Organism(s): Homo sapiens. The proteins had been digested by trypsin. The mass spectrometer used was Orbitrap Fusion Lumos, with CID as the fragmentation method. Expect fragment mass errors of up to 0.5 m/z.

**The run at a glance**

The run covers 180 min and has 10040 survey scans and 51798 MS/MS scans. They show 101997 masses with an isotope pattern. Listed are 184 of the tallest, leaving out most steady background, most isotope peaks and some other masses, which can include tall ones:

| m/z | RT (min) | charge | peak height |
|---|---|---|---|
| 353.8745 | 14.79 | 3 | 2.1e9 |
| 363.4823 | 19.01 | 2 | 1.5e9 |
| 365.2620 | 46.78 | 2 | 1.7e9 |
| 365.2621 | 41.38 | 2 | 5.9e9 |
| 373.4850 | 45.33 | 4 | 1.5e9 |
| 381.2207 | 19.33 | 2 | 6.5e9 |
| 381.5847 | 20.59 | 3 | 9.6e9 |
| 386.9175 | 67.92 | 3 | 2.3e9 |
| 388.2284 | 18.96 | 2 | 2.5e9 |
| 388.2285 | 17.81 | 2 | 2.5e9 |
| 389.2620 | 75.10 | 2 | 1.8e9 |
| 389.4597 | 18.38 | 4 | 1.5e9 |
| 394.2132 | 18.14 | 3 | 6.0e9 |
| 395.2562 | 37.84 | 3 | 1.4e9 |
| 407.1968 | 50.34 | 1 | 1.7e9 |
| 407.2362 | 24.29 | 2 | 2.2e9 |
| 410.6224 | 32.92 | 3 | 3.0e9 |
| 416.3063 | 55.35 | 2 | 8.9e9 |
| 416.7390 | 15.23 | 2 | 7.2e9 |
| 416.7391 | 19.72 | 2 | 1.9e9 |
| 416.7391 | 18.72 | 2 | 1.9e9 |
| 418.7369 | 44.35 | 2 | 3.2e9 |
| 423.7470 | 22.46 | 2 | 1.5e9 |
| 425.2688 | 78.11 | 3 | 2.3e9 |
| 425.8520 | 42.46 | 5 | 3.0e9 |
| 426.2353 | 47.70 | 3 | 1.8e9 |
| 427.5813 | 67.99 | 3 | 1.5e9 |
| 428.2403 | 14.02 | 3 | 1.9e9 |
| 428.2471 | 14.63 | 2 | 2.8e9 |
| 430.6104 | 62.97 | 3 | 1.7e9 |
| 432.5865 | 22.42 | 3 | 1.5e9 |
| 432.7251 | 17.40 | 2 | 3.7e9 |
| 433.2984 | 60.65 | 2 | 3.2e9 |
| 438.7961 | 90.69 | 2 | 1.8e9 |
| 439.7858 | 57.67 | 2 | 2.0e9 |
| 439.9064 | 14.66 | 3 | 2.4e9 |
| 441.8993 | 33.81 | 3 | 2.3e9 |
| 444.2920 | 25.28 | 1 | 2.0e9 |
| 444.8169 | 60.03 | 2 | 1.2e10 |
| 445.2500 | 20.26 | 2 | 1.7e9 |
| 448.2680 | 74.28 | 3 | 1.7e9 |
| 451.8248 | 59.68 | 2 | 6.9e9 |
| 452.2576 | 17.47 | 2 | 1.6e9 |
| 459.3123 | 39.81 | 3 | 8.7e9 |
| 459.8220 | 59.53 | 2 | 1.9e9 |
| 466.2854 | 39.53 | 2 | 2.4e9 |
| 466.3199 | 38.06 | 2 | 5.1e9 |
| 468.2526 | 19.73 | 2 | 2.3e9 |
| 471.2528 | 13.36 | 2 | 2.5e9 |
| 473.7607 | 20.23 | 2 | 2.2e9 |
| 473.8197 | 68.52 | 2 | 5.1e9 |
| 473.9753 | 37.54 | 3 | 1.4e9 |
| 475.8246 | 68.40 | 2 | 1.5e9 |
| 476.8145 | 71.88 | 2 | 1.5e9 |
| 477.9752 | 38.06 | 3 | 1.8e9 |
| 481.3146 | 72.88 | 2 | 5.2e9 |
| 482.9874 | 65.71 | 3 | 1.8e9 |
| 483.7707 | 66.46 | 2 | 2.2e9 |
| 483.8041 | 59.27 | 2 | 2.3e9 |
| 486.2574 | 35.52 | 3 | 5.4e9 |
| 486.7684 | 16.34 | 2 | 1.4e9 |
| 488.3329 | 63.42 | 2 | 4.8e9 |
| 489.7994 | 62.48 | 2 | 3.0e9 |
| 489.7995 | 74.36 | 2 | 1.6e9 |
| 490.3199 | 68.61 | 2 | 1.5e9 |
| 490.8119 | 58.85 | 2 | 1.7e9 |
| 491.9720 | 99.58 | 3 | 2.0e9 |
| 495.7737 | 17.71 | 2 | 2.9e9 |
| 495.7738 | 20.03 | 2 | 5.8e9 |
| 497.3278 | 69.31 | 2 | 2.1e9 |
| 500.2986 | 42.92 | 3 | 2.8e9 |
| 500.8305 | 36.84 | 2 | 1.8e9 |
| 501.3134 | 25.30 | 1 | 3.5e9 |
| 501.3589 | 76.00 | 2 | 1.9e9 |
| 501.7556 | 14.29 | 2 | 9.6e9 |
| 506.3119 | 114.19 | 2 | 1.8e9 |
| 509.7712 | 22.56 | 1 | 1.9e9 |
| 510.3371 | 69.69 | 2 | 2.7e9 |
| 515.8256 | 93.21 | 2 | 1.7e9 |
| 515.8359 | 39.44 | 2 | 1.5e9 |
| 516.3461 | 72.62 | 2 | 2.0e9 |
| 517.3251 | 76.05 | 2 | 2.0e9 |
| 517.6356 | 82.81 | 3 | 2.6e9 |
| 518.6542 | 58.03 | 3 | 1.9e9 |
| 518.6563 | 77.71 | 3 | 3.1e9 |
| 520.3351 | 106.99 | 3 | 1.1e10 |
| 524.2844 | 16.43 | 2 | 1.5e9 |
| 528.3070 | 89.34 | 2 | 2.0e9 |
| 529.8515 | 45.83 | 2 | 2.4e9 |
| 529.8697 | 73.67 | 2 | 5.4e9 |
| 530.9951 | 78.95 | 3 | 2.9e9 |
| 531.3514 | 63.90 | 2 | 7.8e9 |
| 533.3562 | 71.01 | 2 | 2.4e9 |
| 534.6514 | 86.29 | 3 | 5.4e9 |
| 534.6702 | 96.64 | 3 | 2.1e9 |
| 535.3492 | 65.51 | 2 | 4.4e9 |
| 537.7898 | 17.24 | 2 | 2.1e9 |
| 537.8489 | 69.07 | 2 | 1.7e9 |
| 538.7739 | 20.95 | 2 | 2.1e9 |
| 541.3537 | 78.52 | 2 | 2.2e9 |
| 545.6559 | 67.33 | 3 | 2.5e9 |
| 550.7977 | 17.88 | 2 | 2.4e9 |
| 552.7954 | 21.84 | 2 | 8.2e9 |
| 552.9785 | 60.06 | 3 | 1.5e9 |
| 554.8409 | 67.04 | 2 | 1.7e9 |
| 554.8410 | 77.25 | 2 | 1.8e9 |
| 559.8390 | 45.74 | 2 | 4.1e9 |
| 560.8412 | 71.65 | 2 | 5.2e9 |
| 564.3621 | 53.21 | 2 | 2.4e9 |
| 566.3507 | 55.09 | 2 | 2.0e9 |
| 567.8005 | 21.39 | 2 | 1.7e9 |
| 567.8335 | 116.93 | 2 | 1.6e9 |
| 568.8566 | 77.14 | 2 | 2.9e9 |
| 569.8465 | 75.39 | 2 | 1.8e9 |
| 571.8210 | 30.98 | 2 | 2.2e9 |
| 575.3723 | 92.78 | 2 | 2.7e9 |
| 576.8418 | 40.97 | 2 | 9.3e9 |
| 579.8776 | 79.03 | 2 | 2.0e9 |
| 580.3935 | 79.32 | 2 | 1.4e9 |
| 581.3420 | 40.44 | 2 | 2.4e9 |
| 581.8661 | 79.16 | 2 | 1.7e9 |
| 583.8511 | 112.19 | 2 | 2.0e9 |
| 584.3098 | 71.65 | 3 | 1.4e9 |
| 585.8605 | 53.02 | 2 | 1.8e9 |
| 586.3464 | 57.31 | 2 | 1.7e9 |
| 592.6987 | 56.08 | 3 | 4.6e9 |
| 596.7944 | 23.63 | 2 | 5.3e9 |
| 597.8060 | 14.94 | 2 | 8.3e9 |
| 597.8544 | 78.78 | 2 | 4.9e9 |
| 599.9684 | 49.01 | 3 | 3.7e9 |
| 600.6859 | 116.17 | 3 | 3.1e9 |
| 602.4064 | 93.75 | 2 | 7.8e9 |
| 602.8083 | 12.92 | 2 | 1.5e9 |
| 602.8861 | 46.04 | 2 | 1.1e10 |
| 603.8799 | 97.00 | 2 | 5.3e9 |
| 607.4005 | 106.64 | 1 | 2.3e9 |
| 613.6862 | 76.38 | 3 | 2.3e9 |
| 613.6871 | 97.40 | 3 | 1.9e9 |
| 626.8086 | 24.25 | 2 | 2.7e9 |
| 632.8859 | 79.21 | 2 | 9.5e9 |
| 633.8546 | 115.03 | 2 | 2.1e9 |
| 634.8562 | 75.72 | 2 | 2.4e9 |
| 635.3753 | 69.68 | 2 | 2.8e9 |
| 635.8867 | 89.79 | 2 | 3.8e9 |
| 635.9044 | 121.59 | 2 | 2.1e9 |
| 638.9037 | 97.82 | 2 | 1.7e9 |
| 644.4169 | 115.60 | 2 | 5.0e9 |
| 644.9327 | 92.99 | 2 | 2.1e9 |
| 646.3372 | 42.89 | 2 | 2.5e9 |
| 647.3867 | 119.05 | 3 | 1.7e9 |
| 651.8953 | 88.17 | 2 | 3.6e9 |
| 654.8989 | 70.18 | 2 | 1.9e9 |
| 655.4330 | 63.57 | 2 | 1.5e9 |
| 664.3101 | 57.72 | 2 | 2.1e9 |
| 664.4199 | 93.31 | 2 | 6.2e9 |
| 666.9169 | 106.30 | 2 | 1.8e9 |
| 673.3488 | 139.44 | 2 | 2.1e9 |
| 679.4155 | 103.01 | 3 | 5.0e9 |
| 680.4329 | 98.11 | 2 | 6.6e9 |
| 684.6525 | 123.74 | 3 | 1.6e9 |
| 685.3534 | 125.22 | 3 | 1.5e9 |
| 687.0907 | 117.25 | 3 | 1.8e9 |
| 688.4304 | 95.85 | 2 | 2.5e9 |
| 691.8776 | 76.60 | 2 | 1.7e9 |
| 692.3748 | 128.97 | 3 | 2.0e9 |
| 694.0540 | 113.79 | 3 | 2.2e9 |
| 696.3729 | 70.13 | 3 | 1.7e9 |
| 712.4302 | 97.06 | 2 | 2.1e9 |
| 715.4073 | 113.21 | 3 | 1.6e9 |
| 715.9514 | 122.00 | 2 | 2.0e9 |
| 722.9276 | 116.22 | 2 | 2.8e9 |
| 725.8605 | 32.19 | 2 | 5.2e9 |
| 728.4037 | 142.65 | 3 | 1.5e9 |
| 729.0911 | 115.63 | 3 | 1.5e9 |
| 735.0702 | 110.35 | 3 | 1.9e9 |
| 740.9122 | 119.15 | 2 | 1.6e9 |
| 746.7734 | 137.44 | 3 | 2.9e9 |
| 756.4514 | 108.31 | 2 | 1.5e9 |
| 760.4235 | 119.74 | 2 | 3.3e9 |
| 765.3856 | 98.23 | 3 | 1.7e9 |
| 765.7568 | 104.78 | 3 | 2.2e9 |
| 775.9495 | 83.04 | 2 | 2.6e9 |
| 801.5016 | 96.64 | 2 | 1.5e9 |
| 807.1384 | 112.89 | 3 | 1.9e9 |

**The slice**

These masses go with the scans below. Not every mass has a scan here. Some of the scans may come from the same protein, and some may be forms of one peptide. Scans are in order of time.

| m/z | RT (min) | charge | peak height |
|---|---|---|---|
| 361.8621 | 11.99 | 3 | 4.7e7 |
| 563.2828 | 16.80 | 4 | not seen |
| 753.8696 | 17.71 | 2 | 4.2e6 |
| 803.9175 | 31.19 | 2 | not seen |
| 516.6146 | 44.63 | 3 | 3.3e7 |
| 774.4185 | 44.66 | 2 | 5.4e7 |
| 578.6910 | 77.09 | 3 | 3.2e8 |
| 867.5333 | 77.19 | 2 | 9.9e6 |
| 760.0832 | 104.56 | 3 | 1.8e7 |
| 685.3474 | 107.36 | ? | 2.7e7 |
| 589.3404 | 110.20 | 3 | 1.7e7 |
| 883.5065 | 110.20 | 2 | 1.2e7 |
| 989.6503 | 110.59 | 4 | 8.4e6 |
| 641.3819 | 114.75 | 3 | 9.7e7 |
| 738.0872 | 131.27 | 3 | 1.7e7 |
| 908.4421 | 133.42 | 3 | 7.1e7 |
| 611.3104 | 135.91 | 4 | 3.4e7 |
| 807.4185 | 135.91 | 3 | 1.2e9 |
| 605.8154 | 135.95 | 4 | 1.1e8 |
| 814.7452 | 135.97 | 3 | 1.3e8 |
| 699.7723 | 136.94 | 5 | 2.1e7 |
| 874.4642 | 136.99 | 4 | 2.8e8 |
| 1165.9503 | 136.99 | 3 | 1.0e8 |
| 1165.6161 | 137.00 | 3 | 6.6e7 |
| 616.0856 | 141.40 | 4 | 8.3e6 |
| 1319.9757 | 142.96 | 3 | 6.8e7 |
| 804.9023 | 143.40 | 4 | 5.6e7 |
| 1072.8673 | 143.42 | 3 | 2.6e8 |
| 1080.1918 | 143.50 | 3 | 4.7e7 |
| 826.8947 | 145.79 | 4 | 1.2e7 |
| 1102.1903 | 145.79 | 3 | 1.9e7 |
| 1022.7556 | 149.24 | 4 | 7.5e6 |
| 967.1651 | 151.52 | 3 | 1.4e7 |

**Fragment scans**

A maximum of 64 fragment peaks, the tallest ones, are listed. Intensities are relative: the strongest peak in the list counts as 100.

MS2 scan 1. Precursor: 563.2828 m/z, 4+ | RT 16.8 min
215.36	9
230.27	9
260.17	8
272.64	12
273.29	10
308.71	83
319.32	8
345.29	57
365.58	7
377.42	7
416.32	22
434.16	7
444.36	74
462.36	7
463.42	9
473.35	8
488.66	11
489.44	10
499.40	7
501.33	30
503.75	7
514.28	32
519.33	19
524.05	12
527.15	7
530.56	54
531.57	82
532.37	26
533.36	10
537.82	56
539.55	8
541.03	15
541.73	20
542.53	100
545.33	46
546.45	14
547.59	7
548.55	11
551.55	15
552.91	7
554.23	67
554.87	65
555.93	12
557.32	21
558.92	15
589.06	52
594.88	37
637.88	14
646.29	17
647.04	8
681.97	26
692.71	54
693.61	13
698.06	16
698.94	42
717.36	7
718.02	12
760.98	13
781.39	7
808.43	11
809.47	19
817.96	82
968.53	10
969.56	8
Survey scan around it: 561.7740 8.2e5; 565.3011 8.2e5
Call: (tmt)-RDDNSAAN(deam)NSANEK(tmt)ER
Posterior probability: 0.90
Lower-ranked matches: (tmt)-RDDNSAANN(deam)SANEK(tmt)ER [0.05]
The fragments leave the site open.
Assigned peaks for the first candidate: b3++ at 308.71, y13++ at 817.96, b8++ at 537.82, b15+++ at 692.71, y8++ at 589.06, b9++ at 594.88, b2+ at 501.33, y10++ at 681.97, y9++ at 646.29, p-H2O++++ at 558.92, y12++ at 760.98, a2+ at 473.35, y11++ at 717.36, b4++ at 365.58

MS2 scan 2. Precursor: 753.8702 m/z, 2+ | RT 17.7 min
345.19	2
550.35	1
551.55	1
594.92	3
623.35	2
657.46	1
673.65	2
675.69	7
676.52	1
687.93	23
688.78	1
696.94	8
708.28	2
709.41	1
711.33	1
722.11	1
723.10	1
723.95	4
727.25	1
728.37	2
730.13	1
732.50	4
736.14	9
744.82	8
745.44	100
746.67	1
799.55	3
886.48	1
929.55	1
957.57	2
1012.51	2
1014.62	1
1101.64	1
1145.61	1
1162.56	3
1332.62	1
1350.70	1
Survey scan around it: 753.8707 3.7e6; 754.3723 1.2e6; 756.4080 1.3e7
Call: (tmt)-DRGVAASAGSSGEN
Posterior probability: 0.99
Lower-ranked matches: nothing close
Assigned peaks: b13++ at 687.93, p-H2O++ at 744.82, b11++ at 594.92, y13+ at 1162.56, b6+ at 799.55, b1+ at 345.19, b12++ at 623.35, b8+ at 957.57, b9+ at 1014.62, b10+ at 1101.64, b7+ at 886.48

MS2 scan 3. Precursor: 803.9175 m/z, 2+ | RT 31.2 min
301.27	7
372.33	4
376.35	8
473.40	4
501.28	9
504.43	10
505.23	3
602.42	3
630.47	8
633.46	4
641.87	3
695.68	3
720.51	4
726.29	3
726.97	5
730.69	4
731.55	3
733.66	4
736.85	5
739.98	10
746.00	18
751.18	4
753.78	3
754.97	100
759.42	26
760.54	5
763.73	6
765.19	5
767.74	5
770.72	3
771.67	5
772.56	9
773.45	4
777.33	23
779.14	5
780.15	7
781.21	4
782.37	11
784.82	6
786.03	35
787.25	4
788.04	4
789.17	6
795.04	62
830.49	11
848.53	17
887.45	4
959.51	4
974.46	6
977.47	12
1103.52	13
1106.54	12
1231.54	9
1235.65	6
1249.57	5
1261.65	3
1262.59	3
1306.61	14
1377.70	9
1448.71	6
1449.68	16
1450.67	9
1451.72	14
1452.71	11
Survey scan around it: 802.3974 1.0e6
Call: (tmt)-AAEEEAGSEQK(tmt)
Posterior probability: 0.99
Lower-ranked matches: nothing close
Assigned peaks: p-H2O++ at 795.04, b5+ at 759.42, y5+ at 777.33, y6+ at 848.53, y10+ at 1306.61, b9+ at 1103.52, y7+ at 977.47, y8+ at 1106.54, b6+ or y6-H2O+ at 830.49, y2+ at 504.43, b10+ at 1231.54, b3+ at 501.28, y1+ at 376.35, b4+ at 630.47, b1+ at 301.27, y9+ at 1235.65, b8+ at 974.46, b5+ iso1 at 760.54, y3+ at 633.46, b7+ at 887.45, y7-H2O+ at 959.51, b2+ at 372.33, a3+ at 473.40, y4+ at 720.51, y2+ iso1 at 505.23, a4+ at 602.42

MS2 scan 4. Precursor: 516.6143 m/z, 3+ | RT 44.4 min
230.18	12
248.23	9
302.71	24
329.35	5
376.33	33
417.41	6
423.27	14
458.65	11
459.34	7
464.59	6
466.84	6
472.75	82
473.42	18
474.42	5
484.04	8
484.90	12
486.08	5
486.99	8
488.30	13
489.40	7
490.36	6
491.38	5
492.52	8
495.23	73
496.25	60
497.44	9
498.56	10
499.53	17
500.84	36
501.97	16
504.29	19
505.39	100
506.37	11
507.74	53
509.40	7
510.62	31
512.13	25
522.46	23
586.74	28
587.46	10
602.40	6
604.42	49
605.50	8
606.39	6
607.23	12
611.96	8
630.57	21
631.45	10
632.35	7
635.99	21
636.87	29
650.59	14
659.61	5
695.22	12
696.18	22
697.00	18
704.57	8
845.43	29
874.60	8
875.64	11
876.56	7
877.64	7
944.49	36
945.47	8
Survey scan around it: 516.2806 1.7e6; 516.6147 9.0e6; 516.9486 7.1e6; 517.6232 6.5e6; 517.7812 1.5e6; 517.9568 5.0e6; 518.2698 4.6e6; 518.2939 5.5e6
Call: (tmt)-QEENDVVEK(tmt)
Posterior probability: 0.99
Lower-ranked matches: nothing close
Assigned peaks: y2+ at 505.39, b6++ at 472.75, y3+ at 604.42, b6+ at 944.49, y1+ at 376.33, p-H2O+++ at 510.62, b5+ at 845.43, b8++ or y8-H2O++ at 586.74, y3++ at 302.71, b7++ or y7-H2O++ at 522.46, b5++ at 423.27, y2-NH3+ at 488.30, y2+ iso1 at 506.37, y3+ iso1 at 605.50, b6+ iso1 at 945.47, a2+ at 459.34, y6++ at 466.84

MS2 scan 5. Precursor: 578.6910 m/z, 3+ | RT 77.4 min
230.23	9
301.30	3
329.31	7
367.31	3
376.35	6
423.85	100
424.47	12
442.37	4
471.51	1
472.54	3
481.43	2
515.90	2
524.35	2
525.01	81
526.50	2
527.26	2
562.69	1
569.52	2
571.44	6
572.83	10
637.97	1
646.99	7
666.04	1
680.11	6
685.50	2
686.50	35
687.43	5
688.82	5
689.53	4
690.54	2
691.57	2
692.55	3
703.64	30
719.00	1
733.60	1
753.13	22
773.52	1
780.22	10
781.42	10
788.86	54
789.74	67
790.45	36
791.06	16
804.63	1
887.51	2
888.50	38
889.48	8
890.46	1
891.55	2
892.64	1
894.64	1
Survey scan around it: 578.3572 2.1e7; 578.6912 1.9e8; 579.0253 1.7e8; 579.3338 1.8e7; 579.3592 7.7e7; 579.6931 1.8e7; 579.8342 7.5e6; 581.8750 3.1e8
Call: (tmt)-VLEDSDLK(tmt)K(tmt)
Posterior probability: 0.99
Lower-ranked matches: nothing close
Assigned peaks: y3++ at 423.85, y5++ at 525.01, b6+ at 888.50, b4+ at 686.50, y8++ at 703.64, p-H2O+++ at 572.83, b6+ iso1 at 889.48, y7++ at 646.99, b1+ at 329.31, y1+ at 376.35, b3+ at 571.44, b8++ at 680.11, b4+ iso1 at 687.43, b2+ at 442.37, a1+ at 301.30, y4-H2O++ at 472.54, y2++ at 367.31, y4++ at 481.43, b5+ at 773.52

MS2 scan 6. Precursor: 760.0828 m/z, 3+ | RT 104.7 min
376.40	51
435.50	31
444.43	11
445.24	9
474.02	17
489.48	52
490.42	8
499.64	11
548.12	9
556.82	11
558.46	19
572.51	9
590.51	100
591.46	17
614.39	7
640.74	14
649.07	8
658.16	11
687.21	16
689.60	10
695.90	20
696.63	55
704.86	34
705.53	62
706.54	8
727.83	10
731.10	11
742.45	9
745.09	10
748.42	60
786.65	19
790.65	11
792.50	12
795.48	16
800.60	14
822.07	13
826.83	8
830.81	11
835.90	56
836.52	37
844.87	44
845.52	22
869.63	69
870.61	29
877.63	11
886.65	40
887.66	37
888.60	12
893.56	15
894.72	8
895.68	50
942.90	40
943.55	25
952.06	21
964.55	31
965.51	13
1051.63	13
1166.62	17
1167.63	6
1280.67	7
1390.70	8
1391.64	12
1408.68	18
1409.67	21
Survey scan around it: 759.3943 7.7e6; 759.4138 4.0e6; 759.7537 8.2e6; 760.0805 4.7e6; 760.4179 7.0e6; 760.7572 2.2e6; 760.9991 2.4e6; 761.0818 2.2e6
Call: (tmt)-SQIFSTASDNQ(-nh3)PTVTIK(tmt)
Posterior probability: 0.90
Lower-ranked matches: nothing close
Assigned peaks: y3+ at 590.51, y6-H2O+ at 869.63, b4+ at 705.53, b11++ at 696.63, y2+ at 489.48, y1+ at 376.40, b15++ at 895.68, b14++ at 844.87, b15-H2O++ at 886.65, y6+ at 887.66, b7+ at 964.55, b16++ at 952.06, b3+ at 558.46, b13-H2O++ at 786.65, b9+ at 1166.62, y3+ iso1 at 591.46, b13++ at 795.48, b6+ at 893.56, b8+ at 1051.63, b7+ iso1 at 965.51, b5+ at 792.50, b11+ at 1391.64, y6+ iso1 at 888.60, y8++ at 556.82, y6++ at 444.43, y10++ at 658.16, y5+ at 790.65, y4+ at 689.60, b12++ at 745.09, y3-H2O+ at 572.51, y8-H2O++ at 548.12, b6+ iso1 at 894.72, y2+ iso1 at 490.42, b4+ iso1 at 706.54, y10-H2O++ at 649.07, y9++ at 614.39, b10+ at 1280.67, b9+ iso1 at 1167.63

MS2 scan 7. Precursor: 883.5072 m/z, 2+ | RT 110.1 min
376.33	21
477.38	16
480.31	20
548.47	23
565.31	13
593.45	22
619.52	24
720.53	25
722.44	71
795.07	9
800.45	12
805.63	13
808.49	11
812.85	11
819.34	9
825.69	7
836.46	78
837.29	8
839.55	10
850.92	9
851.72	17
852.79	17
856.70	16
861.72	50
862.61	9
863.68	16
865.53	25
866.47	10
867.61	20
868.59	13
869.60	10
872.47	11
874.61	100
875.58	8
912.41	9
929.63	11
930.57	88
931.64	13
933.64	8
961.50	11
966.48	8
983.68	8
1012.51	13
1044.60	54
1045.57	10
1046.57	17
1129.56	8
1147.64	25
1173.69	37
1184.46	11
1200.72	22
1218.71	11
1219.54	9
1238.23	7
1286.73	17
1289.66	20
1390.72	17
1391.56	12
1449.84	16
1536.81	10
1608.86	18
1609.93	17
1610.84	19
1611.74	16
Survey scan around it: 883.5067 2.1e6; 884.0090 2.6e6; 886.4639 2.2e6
Call: (tmt)-SYLENPLTAATK(tmt)
Posterior probability: 0.99
Lower-ranked matches: nothing close
Assigned peaks: p-H2O++ at 874.61, y7+ at 930.57, b5+ at 836.46, b4+ at 722.44, y8+ at 1044.60, y9+ at 1173.69, b8+ at 1147.64, y5+ at 720.53, y4+ at 619.52, y3+ at 548.47, b3+ at 593.45, b9-H2O+ at 1200.72, y1+ at 376.33, b2+ at 480.31, b10+ at 1289.66, y10+ at 1286.73, b11+ at 1390.72, b7+ at 1046.57, y11+ at 1449.84, y2+ at 477.38, a3+ at 565.31, y7+ iso1 at 931.64, b11+ iso1 at 1391.56, a5+ at 808.49, b9+ at 1218.71, y8+ iso1 at 1045.57, b9+ iso1 at 1219.54, b5-NH3+ at 819.34, b8-H2O+ at 1129.56, b5+ iso1 at 837.29, b6+ at 933.64

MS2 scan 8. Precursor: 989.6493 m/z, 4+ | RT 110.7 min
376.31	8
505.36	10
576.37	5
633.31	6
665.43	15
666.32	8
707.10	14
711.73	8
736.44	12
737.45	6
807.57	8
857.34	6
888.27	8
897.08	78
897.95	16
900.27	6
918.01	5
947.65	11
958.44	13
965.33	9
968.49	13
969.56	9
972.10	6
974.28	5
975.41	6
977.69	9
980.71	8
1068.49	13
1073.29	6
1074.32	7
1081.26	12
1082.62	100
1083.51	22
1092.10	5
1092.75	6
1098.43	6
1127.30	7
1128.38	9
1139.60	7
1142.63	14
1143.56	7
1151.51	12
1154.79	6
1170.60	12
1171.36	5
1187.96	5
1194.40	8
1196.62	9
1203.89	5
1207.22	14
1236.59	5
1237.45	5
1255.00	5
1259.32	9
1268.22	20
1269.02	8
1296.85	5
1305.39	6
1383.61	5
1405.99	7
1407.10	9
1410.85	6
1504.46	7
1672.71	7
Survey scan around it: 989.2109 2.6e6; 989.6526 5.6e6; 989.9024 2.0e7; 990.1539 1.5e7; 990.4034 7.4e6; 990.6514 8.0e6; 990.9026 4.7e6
Call: (tmt)-C(cam)SNGC(cam)C(cam)IDSFLEC(cam)DDTPNC(cam)PDASDEAAC(cam)EK(tmt)
Posterior probability: 0.90
Lower-ranked matches: nothing close
Assigned peaks: b16++ at 1082.62, y14++ at 897.08, b19++ at 1268.22, y3+ at 665.43, y18++ at 1142.63, y19++ at 1207.22, b6+ at 968.49, y4+ at 736.44, y15++ at 947.65, y2+ at 505.36, b6+ iso1 at 969.56, b19-H2O++ at 1259.32, b8+ at 1196.62, y11++ at 711.73, y5+ at 807.57, y1+ at 376.31, y3+ iso1 at 666.32, b12+ at 1672.71, y4+ iso1 at 737.45, b18++ at 1187.96

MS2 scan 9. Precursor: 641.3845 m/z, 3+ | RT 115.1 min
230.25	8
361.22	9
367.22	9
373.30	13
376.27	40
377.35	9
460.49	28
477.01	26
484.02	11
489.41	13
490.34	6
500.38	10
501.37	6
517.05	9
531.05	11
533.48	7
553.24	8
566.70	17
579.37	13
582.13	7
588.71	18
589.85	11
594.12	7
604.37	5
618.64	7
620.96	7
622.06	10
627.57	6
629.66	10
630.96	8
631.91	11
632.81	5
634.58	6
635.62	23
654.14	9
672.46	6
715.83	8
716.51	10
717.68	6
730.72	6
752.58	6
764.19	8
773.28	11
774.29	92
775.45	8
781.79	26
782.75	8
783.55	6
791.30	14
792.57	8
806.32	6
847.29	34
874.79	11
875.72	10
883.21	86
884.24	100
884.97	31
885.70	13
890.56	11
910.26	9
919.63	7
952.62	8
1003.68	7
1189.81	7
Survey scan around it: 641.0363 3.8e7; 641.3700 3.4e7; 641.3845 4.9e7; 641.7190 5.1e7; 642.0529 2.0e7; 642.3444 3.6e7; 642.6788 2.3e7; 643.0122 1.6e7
Call: (tmt)-MMGLEVLGEK(tmt)K(tmt)
Posterior probability: 0.99
Lower-ranked matches: nothing close
Assigned peaks: b10++ at 774.29, y1+ at 376.27, y4++ at 460.49, y10++ at 781.79, p-H2O+++ at 635.62, y6++ at 566.70, b5+ at 791.30, b6+ at 890.56, b8++ at 531.05, y7-H2O++ at 622.06, b1+ at 361.22, y1+ iso1 at 377.35, y2++ at 367.22, y5++ at 517.05, y9++ at 715.83, y7++ at 630.96, b7+ at 1003.68, y4+ at 919.63

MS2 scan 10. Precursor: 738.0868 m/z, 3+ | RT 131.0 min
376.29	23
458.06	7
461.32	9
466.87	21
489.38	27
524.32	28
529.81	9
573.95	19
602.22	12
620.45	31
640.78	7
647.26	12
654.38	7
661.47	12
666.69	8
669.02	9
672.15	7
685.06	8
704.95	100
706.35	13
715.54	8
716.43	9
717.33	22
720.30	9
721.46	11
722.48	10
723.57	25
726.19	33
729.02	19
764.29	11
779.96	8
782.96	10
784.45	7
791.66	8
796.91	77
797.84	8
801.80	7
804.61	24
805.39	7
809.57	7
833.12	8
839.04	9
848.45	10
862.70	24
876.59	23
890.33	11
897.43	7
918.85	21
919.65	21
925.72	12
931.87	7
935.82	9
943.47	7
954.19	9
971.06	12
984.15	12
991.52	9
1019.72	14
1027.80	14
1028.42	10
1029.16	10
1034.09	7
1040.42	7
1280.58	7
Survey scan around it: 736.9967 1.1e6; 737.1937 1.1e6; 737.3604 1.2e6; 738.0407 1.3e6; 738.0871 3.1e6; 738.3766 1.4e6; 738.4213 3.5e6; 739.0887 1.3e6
Call: (tmt)-K(tmt)ETDDVFDALMLK(tmt)
Posterior probability: 0.99
Lower-ranked matches: nothing close
Assigned peaks: b8++ at 704.95, b10++ at 796.91, y3+ at 620.45, b5++ at 524.32, y2+ at 489.38, b11++ at 862.70, y5+ at 804.61, y1+ at 376.29, b4++ at 466.87, b6++ at 573.95, b7++ at 647.26, b2+ at 716.43, y4-H2O+ at 715.54, y9++ at 640.78

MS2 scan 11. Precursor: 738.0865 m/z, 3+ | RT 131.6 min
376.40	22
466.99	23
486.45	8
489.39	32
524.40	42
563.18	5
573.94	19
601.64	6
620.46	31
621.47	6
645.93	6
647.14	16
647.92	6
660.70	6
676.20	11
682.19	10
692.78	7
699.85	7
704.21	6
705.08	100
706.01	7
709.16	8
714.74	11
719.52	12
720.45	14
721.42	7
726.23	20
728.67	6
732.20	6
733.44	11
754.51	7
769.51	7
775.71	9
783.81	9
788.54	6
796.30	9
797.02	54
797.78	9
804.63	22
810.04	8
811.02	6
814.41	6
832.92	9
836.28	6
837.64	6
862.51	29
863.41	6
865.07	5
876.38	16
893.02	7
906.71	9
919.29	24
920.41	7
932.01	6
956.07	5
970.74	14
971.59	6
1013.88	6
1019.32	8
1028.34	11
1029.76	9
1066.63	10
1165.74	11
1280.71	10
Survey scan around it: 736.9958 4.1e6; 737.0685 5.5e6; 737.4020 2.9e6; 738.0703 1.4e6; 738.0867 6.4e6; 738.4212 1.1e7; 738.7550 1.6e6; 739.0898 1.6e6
The same precursor as scan 10. Shared peaks include that scan's b6++, b8++, b10++, b11++, y1+, y2+, y3+ and y5+.
Call: (tmt)-K(tmt)ETDDVFDALMLK(tmt)
Posterior probability: 0.99
Lower-ranked matches: nothing close
Assigned peaks: b8++ at 705.08, b10++ at 797.02, b5++ at 524.40, y2+ at 489.39, y3+ at 620.46, b11++ at 862.51, b12++ at 919.29, b4++ at 466.99, y1+ at 376.40, y5+ at 804.63, b6++ at 573.94, y8+ at 1165.74, y4+ at 733.44, y9+ at 1280.71, y7+ at 1066.63, y3+ iso1 at 621.47

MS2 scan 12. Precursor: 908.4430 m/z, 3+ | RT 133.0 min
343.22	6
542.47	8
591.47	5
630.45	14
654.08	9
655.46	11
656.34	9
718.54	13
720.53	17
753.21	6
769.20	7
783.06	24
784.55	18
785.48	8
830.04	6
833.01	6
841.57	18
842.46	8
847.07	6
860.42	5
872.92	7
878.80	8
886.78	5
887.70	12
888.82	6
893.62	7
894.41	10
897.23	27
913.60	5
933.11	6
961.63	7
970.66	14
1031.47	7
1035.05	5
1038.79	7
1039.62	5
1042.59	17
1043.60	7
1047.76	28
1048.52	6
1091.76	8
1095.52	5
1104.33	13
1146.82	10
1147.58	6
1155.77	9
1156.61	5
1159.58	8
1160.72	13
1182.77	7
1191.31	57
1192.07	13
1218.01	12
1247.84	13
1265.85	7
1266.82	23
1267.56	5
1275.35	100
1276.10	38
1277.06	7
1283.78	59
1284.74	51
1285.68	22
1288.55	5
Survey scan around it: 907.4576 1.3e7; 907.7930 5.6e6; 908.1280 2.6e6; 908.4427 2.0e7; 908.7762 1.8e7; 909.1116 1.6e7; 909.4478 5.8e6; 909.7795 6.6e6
Call: (tmt)-IAQLEEELEEEQGNTELINDR and a sodium ion in place of a proton (+21.982 Da), position not fixed by the fragments
Posterior probability: 0.90
Lower-ranked matches: nothing close
Assigned peaks: b20++ at 1275.35, y20++ at 1191.31, b16++ at 1047.76, b11++ at 783.06, b5+ at 784.55, y14++ at 841.57, y12++ at 720.53, b7+ at 1042.59, y5+ at 630.45, y16++ at 970.66, b18++ at 1160.72, b17++ at 1104.33, b19++ at 1218.01, b4+ at 655.46, b8+ or y19++ at 1155.77, y10+ at 1159.58, b3+ at 542.47, y18++ at 1091.76, b5+ iso1 at 785.48, b7+ iso1 at 1043.60, y9+ at 1031.47, b1+ at 343.22, b12++ at 847.07, y7+ at 860.42, y17++ at 1035.05, b6+ at 913.60

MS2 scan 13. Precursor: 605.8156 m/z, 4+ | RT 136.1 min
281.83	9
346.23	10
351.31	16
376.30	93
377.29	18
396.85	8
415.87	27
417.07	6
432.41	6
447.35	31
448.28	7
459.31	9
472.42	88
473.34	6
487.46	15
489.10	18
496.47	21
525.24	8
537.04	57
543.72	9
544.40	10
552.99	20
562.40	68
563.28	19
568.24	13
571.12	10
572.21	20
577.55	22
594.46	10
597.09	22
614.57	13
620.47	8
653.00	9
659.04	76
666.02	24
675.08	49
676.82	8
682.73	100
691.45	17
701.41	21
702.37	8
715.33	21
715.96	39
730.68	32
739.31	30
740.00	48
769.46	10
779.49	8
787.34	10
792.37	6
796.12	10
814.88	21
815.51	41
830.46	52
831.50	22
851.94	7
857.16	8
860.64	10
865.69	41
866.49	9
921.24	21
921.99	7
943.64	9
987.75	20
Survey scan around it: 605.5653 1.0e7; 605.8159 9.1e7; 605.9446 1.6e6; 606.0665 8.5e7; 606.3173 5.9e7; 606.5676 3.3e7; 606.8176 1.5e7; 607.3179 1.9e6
Call: (tmt)-TQLEELEDELQATEDAK(tmt)
Posterior probability: 0.99
Lower-ranked matches: nothing close
Assigned peaks: y1+ at 376.30, b9++ at 659.04, y3+ at 562.40, b5+ at 830.46, y10++ at 675.08, b13++ at 865.69, y2+ at 447.35, y11++ at 739.31, b5+ iso1 at 831.50, b12++ at 814.88, y7++ at 496.47, b4+ at 701.41, b10++ at 715.33, y8++ at 552.99, b15++ at 987.75, y3+ iso1 at 563.28, y1+ iso1 at 377.29, y4+ at 691.45, b8++ at 594.46, y12++ at 796.12, y4++ at 346.23, y13++ at 860.64, b2+ at 459.31, y3++ at 281.83, b6+ at 943.64, b11++ at 779.49, b4+ iso1 at 702.37, y5++ at 396.85, y2+ iso1 at 448.28, y5+ at 792.37, y6++ at 432.41

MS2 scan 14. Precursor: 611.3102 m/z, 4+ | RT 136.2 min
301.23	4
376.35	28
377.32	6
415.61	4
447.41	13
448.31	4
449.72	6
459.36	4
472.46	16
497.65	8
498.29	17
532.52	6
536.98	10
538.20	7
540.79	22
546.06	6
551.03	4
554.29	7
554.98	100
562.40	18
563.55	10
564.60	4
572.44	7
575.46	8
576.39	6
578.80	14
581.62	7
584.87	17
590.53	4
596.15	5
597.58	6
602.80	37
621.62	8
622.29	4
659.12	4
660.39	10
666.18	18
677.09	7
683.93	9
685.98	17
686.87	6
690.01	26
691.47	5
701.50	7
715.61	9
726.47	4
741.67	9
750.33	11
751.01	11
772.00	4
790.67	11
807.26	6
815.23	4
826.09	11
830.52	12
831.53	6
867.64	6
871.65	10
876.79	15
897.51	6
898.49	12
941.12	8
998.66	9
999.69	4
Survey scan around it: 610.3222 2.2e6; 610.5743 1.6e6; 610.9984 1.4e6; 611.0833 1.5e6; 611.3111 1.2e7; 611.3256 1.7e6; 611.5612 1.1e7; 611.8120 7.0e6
Against scan 13, the neutral mass is about 21.98 Da heavier. Recurring here: that scan's b2+, b4+, b5+, y1+, y2+, y3+ and y4+. Shifted by that mass, divided by the ion's charge: scan 13's b10++ to 726.47, b11++ to 790.67, b12++ to 826.09, b13++ to 876.79, b15++ to 998.66.
Call: (tmt)-TQLEELEDELQATEDAK(tmt) with a sodium ion in place of a proton (+21.982 Da); the site is not settled
Posterior probability: 0.90
Lower-ranked matches: nothing close
Assigned peaks: y1+ at 376.35, y3+ at 562.40, y10++ at 685.98, b13++ at 876.79, y2+ at 447.41, b5+ at 830.52, b12++ at 826.09, b11++ at 790.67, y11++ at 750.33, y13++ at 871.65, b15++ at 998.66, b14++ at 941.12, b4+ at 701.50, b3+ at 572.44, b5+ iso1 at 831.53, y1+ iso1 at 377.32, y4+ at 691.47, b2+ at 459.36, y2+ iso1 at 448.31, b10++ at 726.47

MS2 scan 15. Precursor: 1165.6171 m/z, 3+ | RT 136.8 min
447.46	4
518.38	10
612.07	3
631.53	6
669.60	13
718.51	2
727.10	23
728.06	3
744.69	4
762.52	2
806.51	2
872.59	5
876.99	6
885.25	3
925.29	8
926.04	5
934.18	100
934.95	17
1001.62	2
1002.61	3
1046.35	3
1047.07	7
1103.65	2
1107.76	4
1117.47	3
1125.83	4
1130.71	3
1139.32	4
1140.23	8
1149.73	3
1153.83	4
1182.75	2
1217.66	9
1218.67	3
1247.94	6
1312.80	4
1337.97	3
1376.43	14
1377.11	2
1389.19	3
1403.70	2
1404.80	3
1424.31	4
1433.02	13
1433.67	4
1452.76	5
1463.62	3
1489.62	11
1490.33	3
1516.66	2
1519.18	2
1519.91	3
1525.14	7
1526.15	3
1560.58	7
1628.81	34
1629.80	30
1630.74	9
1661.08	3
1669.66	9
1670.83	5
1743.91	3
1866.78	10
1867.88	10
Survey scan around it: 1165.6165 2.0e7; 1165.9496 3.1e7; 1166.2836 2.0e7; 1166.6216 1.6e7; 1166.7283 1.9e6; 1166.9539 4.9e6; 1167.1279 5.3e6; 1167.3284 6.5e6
Call: (tmt)-VELFFK(tmt)DDANNDPQWSEEQLIAAK(tmt)
Posterior probability: 0.99
Lower-ranked matches: nothing close
Assigned peaks: b12++ at 934.18, y12+ at 1628.81, y12+ iso1 at 1629.80, b8++ at 727.10, b19++ at 1376.43, b7++ at 669.60, b20++ at 1433.02, b21++ at 1489.62, b12+ iso1 at 1867.88, b12+ at 1866.78, y3+ at 518.38, y9+ at 1217.66, y4+ at 631.53, y6+ at 872.59, b8+ at 1452.76, y9+ iso1 at 1218.67, y13+ at 1743.91, y20++ at 1389.19, y7+ at 1001.62, y22++ at 1519.18, y10+ at 1403.70, b4+ at 718.51, b9++ at 762.52

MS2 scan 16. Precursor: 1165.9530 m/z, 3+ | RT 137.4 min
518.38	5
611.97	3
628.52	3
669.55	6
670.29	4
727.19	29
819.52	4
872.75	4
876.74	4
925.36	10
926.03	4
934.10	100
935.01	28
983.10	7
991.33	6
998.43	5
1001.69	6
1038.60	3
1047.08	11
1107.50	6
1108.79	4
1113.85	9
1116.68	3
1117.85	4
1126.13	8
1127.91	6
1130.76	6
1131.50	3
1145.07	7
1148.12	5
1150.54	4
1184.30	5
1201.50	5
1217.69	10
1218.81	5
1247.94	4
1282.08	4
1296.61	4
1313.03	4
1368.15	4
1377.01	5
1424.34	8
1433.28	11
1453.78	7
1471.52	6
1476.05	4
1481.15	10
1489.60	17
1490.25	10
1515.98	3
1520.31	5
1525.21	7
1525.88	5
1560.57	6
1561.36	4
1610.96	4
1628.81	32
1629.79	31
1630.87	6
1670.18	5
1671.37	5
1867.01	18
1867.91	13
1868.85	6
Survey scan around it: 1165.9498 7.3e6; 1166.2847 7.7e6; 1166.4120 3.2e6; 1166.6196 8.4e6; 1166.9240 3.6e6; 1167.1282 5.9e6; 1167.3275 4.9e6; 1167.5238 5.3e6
Call: (tmt)-VELFFK(tmt)DDANN(deam)DPQWSEEQLIAAK(tmt)
Posterior probability: 0.45
Lower-ranked matches: (tmt)-VELFFK(tmt)DDAN(deam)NDPQWSEEQLIAAK(tmt) [0.25]; (tmt)-VELFFK(tmt)DDANNDPQWSEEQLIAAK(tmt) with an M+1 precursor [0.10]; (tmt)-VELFFK(tmt)DDANNDPQ(deam)WSEEQLIAAK(tmt) [0.10]
Either deamidation, or the instrument picked a heavier isotope.
Assigned peaks for the first candidate: b12++ at 934.10, y12+ at 1628.81, y12+ iso1 at 1629.79, b8++ at 727.19, b21++ at 1489.60, b14++ at 1047.08, b20++ at 1433.28, b12-H2O++ at 925.36, y9+ at 1217.69, b21-H2O++ or b21-NH3++ at 1481.15, b20-H2O++ at 1424.34, b13++ at 983.10, b22++ at 1525.21, b7++ at 669.55, y7+ at 1001.69, y8+ at 1130.76, y9+ iso1 at 1218.81, y3+ at 518.38, b10++ at 819.52, b6++ at 611.97

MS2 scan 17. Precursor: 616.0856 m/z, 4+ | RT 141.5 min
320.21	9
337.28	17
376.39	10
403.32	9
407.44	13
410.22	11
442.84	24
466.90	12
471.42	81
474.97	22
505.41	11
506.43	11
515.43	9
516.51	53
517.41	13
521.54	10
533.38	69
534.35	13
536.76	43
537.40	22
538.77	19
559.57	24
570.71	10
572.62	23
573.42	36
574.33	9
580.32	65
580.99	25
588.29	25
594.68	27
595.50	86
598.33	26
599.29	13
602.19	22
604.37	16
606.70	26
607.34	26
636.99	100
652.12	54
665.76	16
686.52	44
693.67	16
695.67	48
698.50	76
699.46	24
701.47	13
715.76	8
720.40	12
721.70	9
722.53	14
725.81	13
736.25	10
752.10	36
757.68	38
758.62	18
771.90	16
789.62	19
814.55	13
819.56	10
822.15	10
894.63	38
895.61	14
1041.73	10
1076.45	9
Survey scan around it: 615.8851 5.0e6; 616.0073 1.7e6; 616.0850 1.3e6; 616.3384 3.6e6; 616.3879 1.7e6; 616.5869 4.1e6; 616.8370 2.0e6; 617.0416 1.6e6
Call: (tmt)-GFASQVEQLISMGANVHSK(tmt)
Posterior probability: 0.99
Lower-ranked matches: nothing close
Assigned peaks: y10++ at 636.99, b9++ at 595.50, y7++ at 471.42, y9++ at 580.32, b10++ at 652.12, b11++ at 695.67, b11-H2O++ at 686.52, y8++ at 536.76, y12++ at 757.68, b12-H2O++ at 752.10, b13++ at 789.62, y11++ at 693.67, y5++ at 407.44, b5+ at 720.40, b3+ or y12+++ at 505.41, b6+ at 819.56, y1+ at 376.39, y13++ at 822.15, b8+ at 1076.45

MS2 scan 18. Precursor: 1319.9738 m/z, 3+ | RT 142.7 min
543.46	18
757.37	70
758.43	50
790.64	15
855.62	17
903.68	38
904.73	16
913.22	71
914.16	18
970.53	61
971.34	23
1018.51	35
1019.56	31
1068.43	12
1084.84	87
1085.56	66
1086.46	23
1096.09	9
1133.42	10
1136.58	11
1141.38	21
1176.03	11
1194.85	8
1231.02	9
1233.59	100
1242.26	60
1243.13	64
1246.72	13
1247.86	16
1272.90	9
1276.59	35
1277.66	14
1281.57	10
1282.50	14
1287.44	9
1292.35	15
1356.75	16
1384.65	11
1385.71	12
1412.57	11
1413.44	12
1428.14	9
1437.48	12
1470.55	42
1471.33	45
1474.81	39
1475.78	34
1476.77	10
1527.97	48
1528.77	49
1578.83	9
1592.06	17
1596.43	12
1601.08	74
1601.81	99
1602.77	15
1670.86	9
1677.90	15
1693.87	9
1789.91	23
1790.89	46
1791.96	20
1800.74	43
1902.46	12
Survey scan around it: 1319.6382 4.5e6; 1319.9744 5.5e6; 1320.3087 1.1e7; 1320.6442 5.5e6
Call: (tmt)-EPWDGR(cit)DGELPVEDDIDLSDVELDDLGK(tmt)DEL
Posterior probability: 0.50
Lower-ranked matches: nothing close
Assigned peaks: b29+++ or b20-H2O++ at 1233.59, b17++ at 1084.84, y27++ at 1601.08, b4+ at 757.37, b25++ at 1527.97, y30++ at 1800.74, b24++ at 1470.55, y11+ at 1474.81, y6+ at 903.68, y7+ at 1018.51, b30+++ at 1276.59, y11+ iso1 at 1475.78, y14+ at 1789.91, b18++ at 1141.38, y6+ iso1 at 904.73, b22++ at 1356.75, b21++ at 1292.35, y9+ at 1246.72, b23++ at 1413.44, b10+ at 1385.71, b19-H2O++ at 1176.03, y21++ at 1287.44, b13-NH3+ at 1693.87

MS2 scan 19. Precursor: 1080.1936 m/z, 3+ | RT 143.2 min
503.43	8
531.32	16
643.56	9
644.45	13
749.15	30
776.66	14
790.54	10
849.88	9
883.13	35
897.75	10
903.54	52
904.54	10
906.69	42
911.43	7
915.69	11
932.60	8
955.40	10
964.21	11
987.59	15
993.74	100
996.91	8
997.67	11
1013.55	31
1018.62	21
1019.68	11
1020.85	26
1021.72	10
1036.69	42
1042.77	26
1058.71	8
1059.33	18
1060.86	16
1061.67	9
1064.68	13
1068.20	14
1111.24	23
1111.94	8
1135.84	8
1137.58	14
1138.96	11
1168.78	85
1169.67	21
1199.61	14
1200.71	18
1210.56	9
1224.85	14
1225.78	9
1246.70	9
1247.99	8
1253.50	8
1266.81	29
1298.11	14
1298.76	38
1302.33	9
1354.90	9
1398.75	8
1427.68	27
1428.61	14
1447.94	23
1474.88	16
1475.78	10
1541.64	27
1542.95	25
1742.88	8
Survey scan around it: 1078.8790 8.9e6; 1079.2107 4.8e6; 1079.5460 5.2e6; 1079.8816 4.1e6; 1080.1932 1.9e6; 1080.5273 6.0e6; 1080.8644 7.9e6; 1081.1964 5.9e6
Call: (tmt)-DGELPVEDDIDLSDVELDDLGK(tmt)DEL + a sodium ion in place of a proton (+21.982 Da) (site open)
Posterior probability: 0.90
Lower-ranked matches: nothing close
Assigned peaks: b19++ at 1168.78, y6+ at 903.54, y14++ at 906.69, y11++ at 749.15, b11+ at 1427.68, y16++ at 1020.85, y24++ at 1447.94, b18++ at 1111.24, y7+ at 1018.62, b3+ at 531.32, b9+ at 1199.61, y21++ at 1298.11, b11+ iso1 at 1428.61, b4+ at 644.45, y15++ at 964.21, y7+ iso1 at 1019.68, y5+ at 790.54, y6+ iso1 at 904.54, y22++ at 1354.90, y13++ at 849.88, y9+ at 1246.70, b14+ at 1742.88, a3+ at 503.43, y18++ at 1135.84, b21++ at 1253.50, b16++ at 996.91

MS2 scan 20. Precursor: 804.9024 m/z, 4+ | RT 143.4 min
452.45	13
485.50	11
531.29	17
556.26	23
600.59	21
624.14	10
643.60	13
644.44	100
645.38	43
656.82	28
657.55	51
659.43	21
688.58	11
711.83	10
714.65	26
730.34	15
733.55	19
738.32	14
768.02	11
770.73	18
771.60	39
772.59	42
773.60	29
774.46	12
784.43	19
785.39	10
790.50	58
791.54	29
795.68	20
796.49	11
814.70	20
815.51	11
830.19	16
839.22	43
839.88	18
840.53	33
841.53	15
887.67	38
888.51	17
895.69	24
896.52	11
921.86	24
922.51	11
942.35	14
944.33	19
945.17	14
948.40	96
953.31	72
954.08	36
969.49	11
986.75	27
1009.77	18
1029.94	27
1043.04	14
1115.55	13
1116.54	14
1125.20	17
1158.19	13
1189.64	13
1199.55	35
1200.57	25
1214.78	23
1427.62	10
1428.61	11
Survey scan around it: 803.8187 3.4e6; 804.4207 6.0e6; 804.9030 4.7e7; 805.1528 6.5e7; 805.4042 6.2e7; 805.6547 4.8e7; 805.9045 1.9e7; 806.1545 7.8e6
Relative to scan 19, this peptide measures about 21.98 Da lighter. The peaks in common include that scan's b3+, b4+, b9+, b11+ and y5+. Moved by the same mass, divided by the ion's charge: that scan's y13++ to 839.22, y14++ to 895.69, y15++ to 953.31, y16++ to 1009.77.
Call: (tmt)-DGELPVEDDIDLSDVELDDLGK(tmt)DEL
Posterior probability: 0.99
Lower-ranked matches: nothing close
Assigned peaks: b4+ at 644.44, y15++ at 953.31, y5+ at 790.50, b4+ iso1 at 645.38, y13++ at 839.22, b9+ at 1199.55, b6+ at 840.53, y5+ iso1 at 791.54, b9+ iso1 at 1200.57, y14++ at 895.69, b15++ at 921.86, y12++ at 795.68, b13++ at 814.70, y4+ at 733.55, y16++ at 1009.77, b3+ at 531.29, b6+ iso1 at 841.53, y8-H2O+ or y18-H2O++ at 1115.55, y6++ at 452.45, y10++ at 688.58, b7+ at 969.49, b11+ at 1427.62, y9++ at 624.14

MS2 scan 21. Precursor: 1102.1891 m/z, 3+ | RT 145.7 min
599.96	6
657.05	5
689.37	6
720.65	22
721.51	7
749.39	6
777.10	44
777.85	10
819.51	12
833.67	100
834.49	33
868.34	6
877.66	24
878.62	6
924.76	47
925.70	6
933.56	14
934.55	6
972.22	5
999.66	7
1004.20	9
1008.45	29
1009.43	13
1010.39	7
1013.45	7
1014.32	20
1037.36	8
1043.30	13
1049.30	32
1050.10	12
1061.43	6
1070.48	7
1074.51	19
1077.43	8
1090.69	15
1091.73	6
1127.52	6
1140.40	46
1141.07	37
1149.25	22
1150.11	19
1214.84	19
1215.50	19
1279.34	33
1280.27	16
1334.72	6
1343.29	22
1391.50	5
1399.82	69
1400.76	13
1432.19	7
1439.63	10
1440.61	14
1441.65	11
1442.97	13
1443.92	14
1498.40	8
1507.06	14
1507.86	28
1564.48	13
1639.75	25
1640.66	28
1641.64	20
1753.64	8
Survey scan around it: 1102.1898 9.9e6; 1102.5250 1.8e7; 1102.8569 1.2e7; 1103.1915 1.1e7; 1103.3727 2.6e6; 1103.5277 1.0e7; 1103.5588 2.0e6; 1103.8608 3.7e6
Call: (tmt)-C(cam)LADGADEHLQLISLC(cam)ATVMQQLSQNC(cam)
Posterior probability: 0.99
Lower-ranked matches: nothing close
Assigned peaks: b13++ at 833.67, b12++ at 777.10, b17++ at 1049.30, y8+ at 1008.45, y14+ iso1 at 1640.66, y14+ at 1639.75, b19++ at 1149.25, b11++ at 720.65, b20++ at 1214.84, b18-H2O++ at 1090.69, b15++ at 933.56, b25++ at 1507.06, b24++ at 1442.97, y8+ iso1 at 1009.43, y12+ or b11+ at 1439.63, b16++ at 1013.45, b9++ at 599.96, b4+ at 689.37, y6+ at 749.39, b8+ at 1061.43

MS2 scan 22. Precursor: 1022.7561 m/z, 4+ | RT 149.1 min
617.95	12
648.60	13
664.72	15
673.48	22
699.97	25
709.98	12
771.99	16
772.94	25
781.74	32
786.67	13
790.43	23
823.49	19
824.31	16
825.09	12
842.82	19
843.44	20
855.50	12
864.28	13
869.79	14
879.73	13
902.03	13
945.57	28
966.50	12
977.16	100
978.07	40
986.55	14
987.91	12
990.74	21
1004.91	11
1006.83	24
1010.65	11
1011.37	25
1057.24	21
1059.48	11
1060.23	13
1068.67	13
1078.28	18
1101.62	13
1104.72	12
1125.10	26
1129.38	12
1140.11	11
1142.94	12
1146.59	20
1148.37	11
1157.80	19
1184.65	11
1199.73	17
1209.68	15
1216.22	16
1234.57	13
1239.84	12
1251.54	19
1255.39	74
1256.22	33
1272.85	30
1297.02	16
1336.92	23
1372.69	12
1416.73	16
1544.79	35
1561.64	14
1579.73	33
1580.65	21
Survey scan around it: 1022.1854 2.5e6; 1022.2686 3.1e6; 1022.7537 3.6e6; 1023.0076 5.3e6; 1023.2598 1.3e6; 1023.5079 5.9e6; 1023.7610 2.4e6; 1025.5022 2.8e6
Call: (tmt)-SN(deam)GLGPVMSGNTAYPVISC(cam)PPLTPDWGVQDVWSSLR
Posterior probability: 0.80
Lower-ranked matches: nothing close
Assigned peaks: y17++ at 977.16, y22++ at 1255.39, y13+ at 1544.79, b14+ at 1579.73, b23++ at 1272.85, y13++ at 772.94, y23++ at 1336.92, y18++ at 1057.24, b14+ iso1 at 1580.65, y10+ at 1146.59, y14++ at 823.49, b13+ at 1416.73, b8+ at 986.55, b19++ at 1068.67, b7+ at 855.50

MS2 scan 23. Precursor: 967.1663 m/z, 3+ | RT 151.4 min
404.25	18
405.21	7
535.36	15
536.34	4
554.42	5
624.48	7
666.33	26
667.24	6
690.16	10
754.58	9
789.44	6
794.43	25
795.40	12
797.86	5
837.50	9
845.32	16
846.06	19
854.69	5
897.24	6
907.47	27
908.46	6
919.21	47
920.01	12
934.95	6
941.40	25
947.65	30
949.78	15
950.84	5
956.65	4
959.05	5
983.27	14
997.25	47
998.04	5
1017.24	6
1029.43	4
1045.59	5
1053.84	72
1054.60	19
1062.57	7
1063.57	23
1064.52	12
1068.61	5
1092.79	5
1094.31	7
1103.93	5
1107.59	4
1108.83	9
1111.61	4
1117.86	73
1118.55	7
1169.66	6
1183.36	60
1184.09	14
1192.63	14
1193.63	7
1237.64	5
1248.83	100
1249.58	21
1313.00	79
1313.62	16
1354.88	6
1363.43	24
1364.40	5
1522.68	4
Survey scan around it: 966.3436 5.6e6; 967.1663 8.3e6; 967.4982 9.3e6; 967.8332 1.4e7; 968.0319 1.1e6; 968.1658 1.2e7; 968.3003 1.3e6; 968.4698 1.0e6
Call: (tmt)-HEDLLAQATGIESLEGVLQMMQTR
Posterior probability: 0.99
Lower-ranked matches: nothing close
Assigned peaks: b21++ at 1248.83, b22++ at 1313.00, b19++ at 1117.86, b18++ at 1053.84, b20++ at 1183.36, b17++ at 997.25, b15++ at 919.21, b16++ at 947.65, y7+ at 907.47, y5+ at 666.33, y6+ at 794.43, b23++ at 1363.43, y9+ at 1063.57, y3+ at 404.25, y4+ at 535.36, y10+ at 1192.63, y9+ iso1 at 1064.52, y6+ iso1 at 795.40, b11++ at 690.16, b12++ at 754.58, b19-H2O++ at 1108.83, b5+ at 837.50, y3+ iso1 at 405.21, y16++ at 897.24, y5+ iso1 at 667.24, b8++ at 554.42, b14++ at 854.69, y9-H2O+ at 1045.59, b13++ at 797.86, b8+ at 1107.59, y4+ iso1 at 536.34

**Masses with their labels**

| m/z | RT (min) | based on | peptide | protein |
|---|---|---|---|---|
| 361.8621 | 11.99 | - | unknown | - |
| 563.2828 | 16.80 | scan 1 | (tmt)-RDDNSAAN(deam)NSANEK(tmt)ER (site uncertain) | EIF4G2 |
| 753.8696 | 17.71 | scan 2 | (tmt)-DRGVAASAGSSGEN | RFC4 |
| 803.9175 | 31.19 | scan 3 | (tmt)-AAEEEAGSEQK(tmt) | SPEN |
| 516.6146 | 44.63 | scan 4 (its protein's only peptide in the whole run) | (tmt)-QEENDVVEK(tmt) | SNX8 (rests on one peptide) |
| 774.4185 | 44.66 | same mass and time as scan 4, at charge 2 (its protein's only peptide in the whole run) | (tmt)-QEENDVVEK(tmt) | SNX8 (rests on one peptide) |
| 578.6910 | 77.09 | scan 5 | (tmt)-VLEDSDLK(tmt)K(tmt) | HSPA5 |
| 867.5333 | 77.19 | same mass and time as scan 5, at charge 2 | (tmt)-VLEDSDLK(tmt)K(tmt) | HSPA5 |
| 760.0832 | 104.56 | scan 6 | (tmt)-SQIFSTASDNQ(-nh3)PTVTIK(tmt) | HSPA5 |
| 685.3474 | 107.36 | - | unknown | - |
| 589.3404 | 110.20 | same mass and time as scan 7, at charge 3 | (tmt)-SYLENPLTAATK(tmt) | GRHL2 |
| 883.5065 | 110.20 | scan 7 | (tmt)-SYLENPLTAATK(tmt) | GRHL2 |
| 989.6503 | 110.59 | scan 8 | (tmt)-C(cam)SNGC(cam)C(cam)IDSFLEC(cam)DDTPNC(cam)PDASDEAAC(cam)EK(tmt) | SPINT1 |
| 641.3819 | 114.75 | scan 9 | (tmt)-MMGLEVLGEK(tmt)K(tmt) | NSUN2 |
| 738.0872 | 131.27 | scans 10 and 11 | (tmt)-K(tmt)ETDDVFDALMLK(tmt) | GRHL2 |
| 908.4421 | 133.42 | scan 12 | (tmt)-IAQLEEELEEEQGNTELINDR plus a sodium ion in place of a proton (+21.982 Da), site not determined | MYH9 |
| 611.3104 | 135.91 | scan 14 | (tmt)-TQLEELEDELQATEDAK(tmt) and a sodium ion in place of a proton (+21.982 Da), position not fixed by the fragments | MYH9 (or a close relative) |
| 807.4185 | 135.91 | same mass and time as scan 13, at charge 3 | (tmt)-TQLEELEDELQATEDAK(tmt) | MYH9 (or a close relative) |
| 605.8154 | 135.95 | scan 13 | (tmt)-TQLEELEDELQATEDAK(tmt) | MYH9 (or a close relative) |
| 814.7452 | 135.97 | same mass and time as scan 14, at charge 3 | (tmt)-TQLEELEDELQATEDAK(tmt) and a sodium ion in place of a proton (+21.982 Da), position not fixed by the fragments | MYH9 (or a close relative) |
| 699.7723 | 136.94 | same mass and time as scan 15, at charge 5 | (tmt)-VELFFK(tmt)DDANNDPQWSEEQLIAAK(tmt) | PAICS |
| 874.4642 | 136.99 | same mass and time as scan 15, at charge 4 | (tmt)-VELFFK(tmt)DDANNDPQWSEEQLIAAK(tmt) | PAICS |
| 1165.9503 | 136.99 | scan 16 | (tmt)-VELFFK(tmt)DDANN(deam)DPQWSEEQLIAAK(tmt) (uncertain) | PAICS |
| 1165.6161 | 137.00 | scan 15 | (tmt)-VELFFK(tmt)DDANNDPQWSEEQLIAAK(tmt) | PAICS |
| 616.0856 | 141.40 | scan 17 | (tmt)-GFASQVEQLISMGANVHSK(tmt) | YTHDC2 |
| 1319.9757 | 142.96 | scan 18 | (tmt)-EPWDGR(cit)DGELPVEDDIDLSDVELDDLGK(tmt)DEL (uncertain) | PDIA6, if the peptide is right |
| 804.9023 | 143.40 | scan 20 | (tmt)-DGELPVEDDIDLSDVELDDLGK(tmt)DEL | PDIA6 |
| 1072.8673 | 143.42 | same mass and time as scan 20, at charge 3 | (tmt)-DGELPVEDDIDLSDVELDDLGK(tmt)DEL | PDIA6 |
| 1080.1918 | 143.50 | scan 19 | (tmt)-DGELPVEDDIDLSDVELDDLGK(tmt)DEL + a sodium ion in place of a proton (+21.982 Da) (site open) | PDIA6 |
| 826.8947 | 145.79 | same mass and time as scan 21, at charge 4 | (tmt)-C(cam)LADGADEHLQLISLC(cam)ATVMQQLSQNC(cam) | RFC4 |
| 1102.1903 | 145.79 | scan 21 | (tmt)-C(cam)LADGADEHLQLISLC(cam)ATVMQQLSQNC(cam) | RFC4 |
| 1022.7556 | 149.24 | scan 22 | (tmt)-SN(deam)GLGPVMSGNTAYPVISC(cam)PPLTPDWGVQDVWSSLR (uncertain) | PAICS, if the peptide is right |
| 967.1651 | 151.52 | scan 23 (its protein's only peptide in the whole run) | (tmt)-HEDLLAQATGIESLEGVLQMMQTR | COG5 (rests on one peptide) |

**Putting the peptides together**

- Scans 2 and 21: 2 peptides of Replication factor C subunit 4 (RFC4, P35249). These scans cover residues 19-32 and 337-363 of its 363 residues.
- Scans 5 and 6: 2 peptides of Endoplasmic reticulum chaperone BiP (HSPA5, P11021). These scans cover residues 345-353 and 448-464 of its 654 residues.
- Scans 7, 10 and 11: 2 peptides of Grainyhead-like protein 2 homolog (GRHL2, Q6ISB3). These scans cover residues 38-49 and 544-556 of its 625 residues.
- Scans 12, 13 and 14: 2 peptides of Myosin-9 (MYH9, P35579). These scans cover residues 1539-1555 and 1731-1751 of its 1960 residues. 1 of the peptides could also come from a close relative.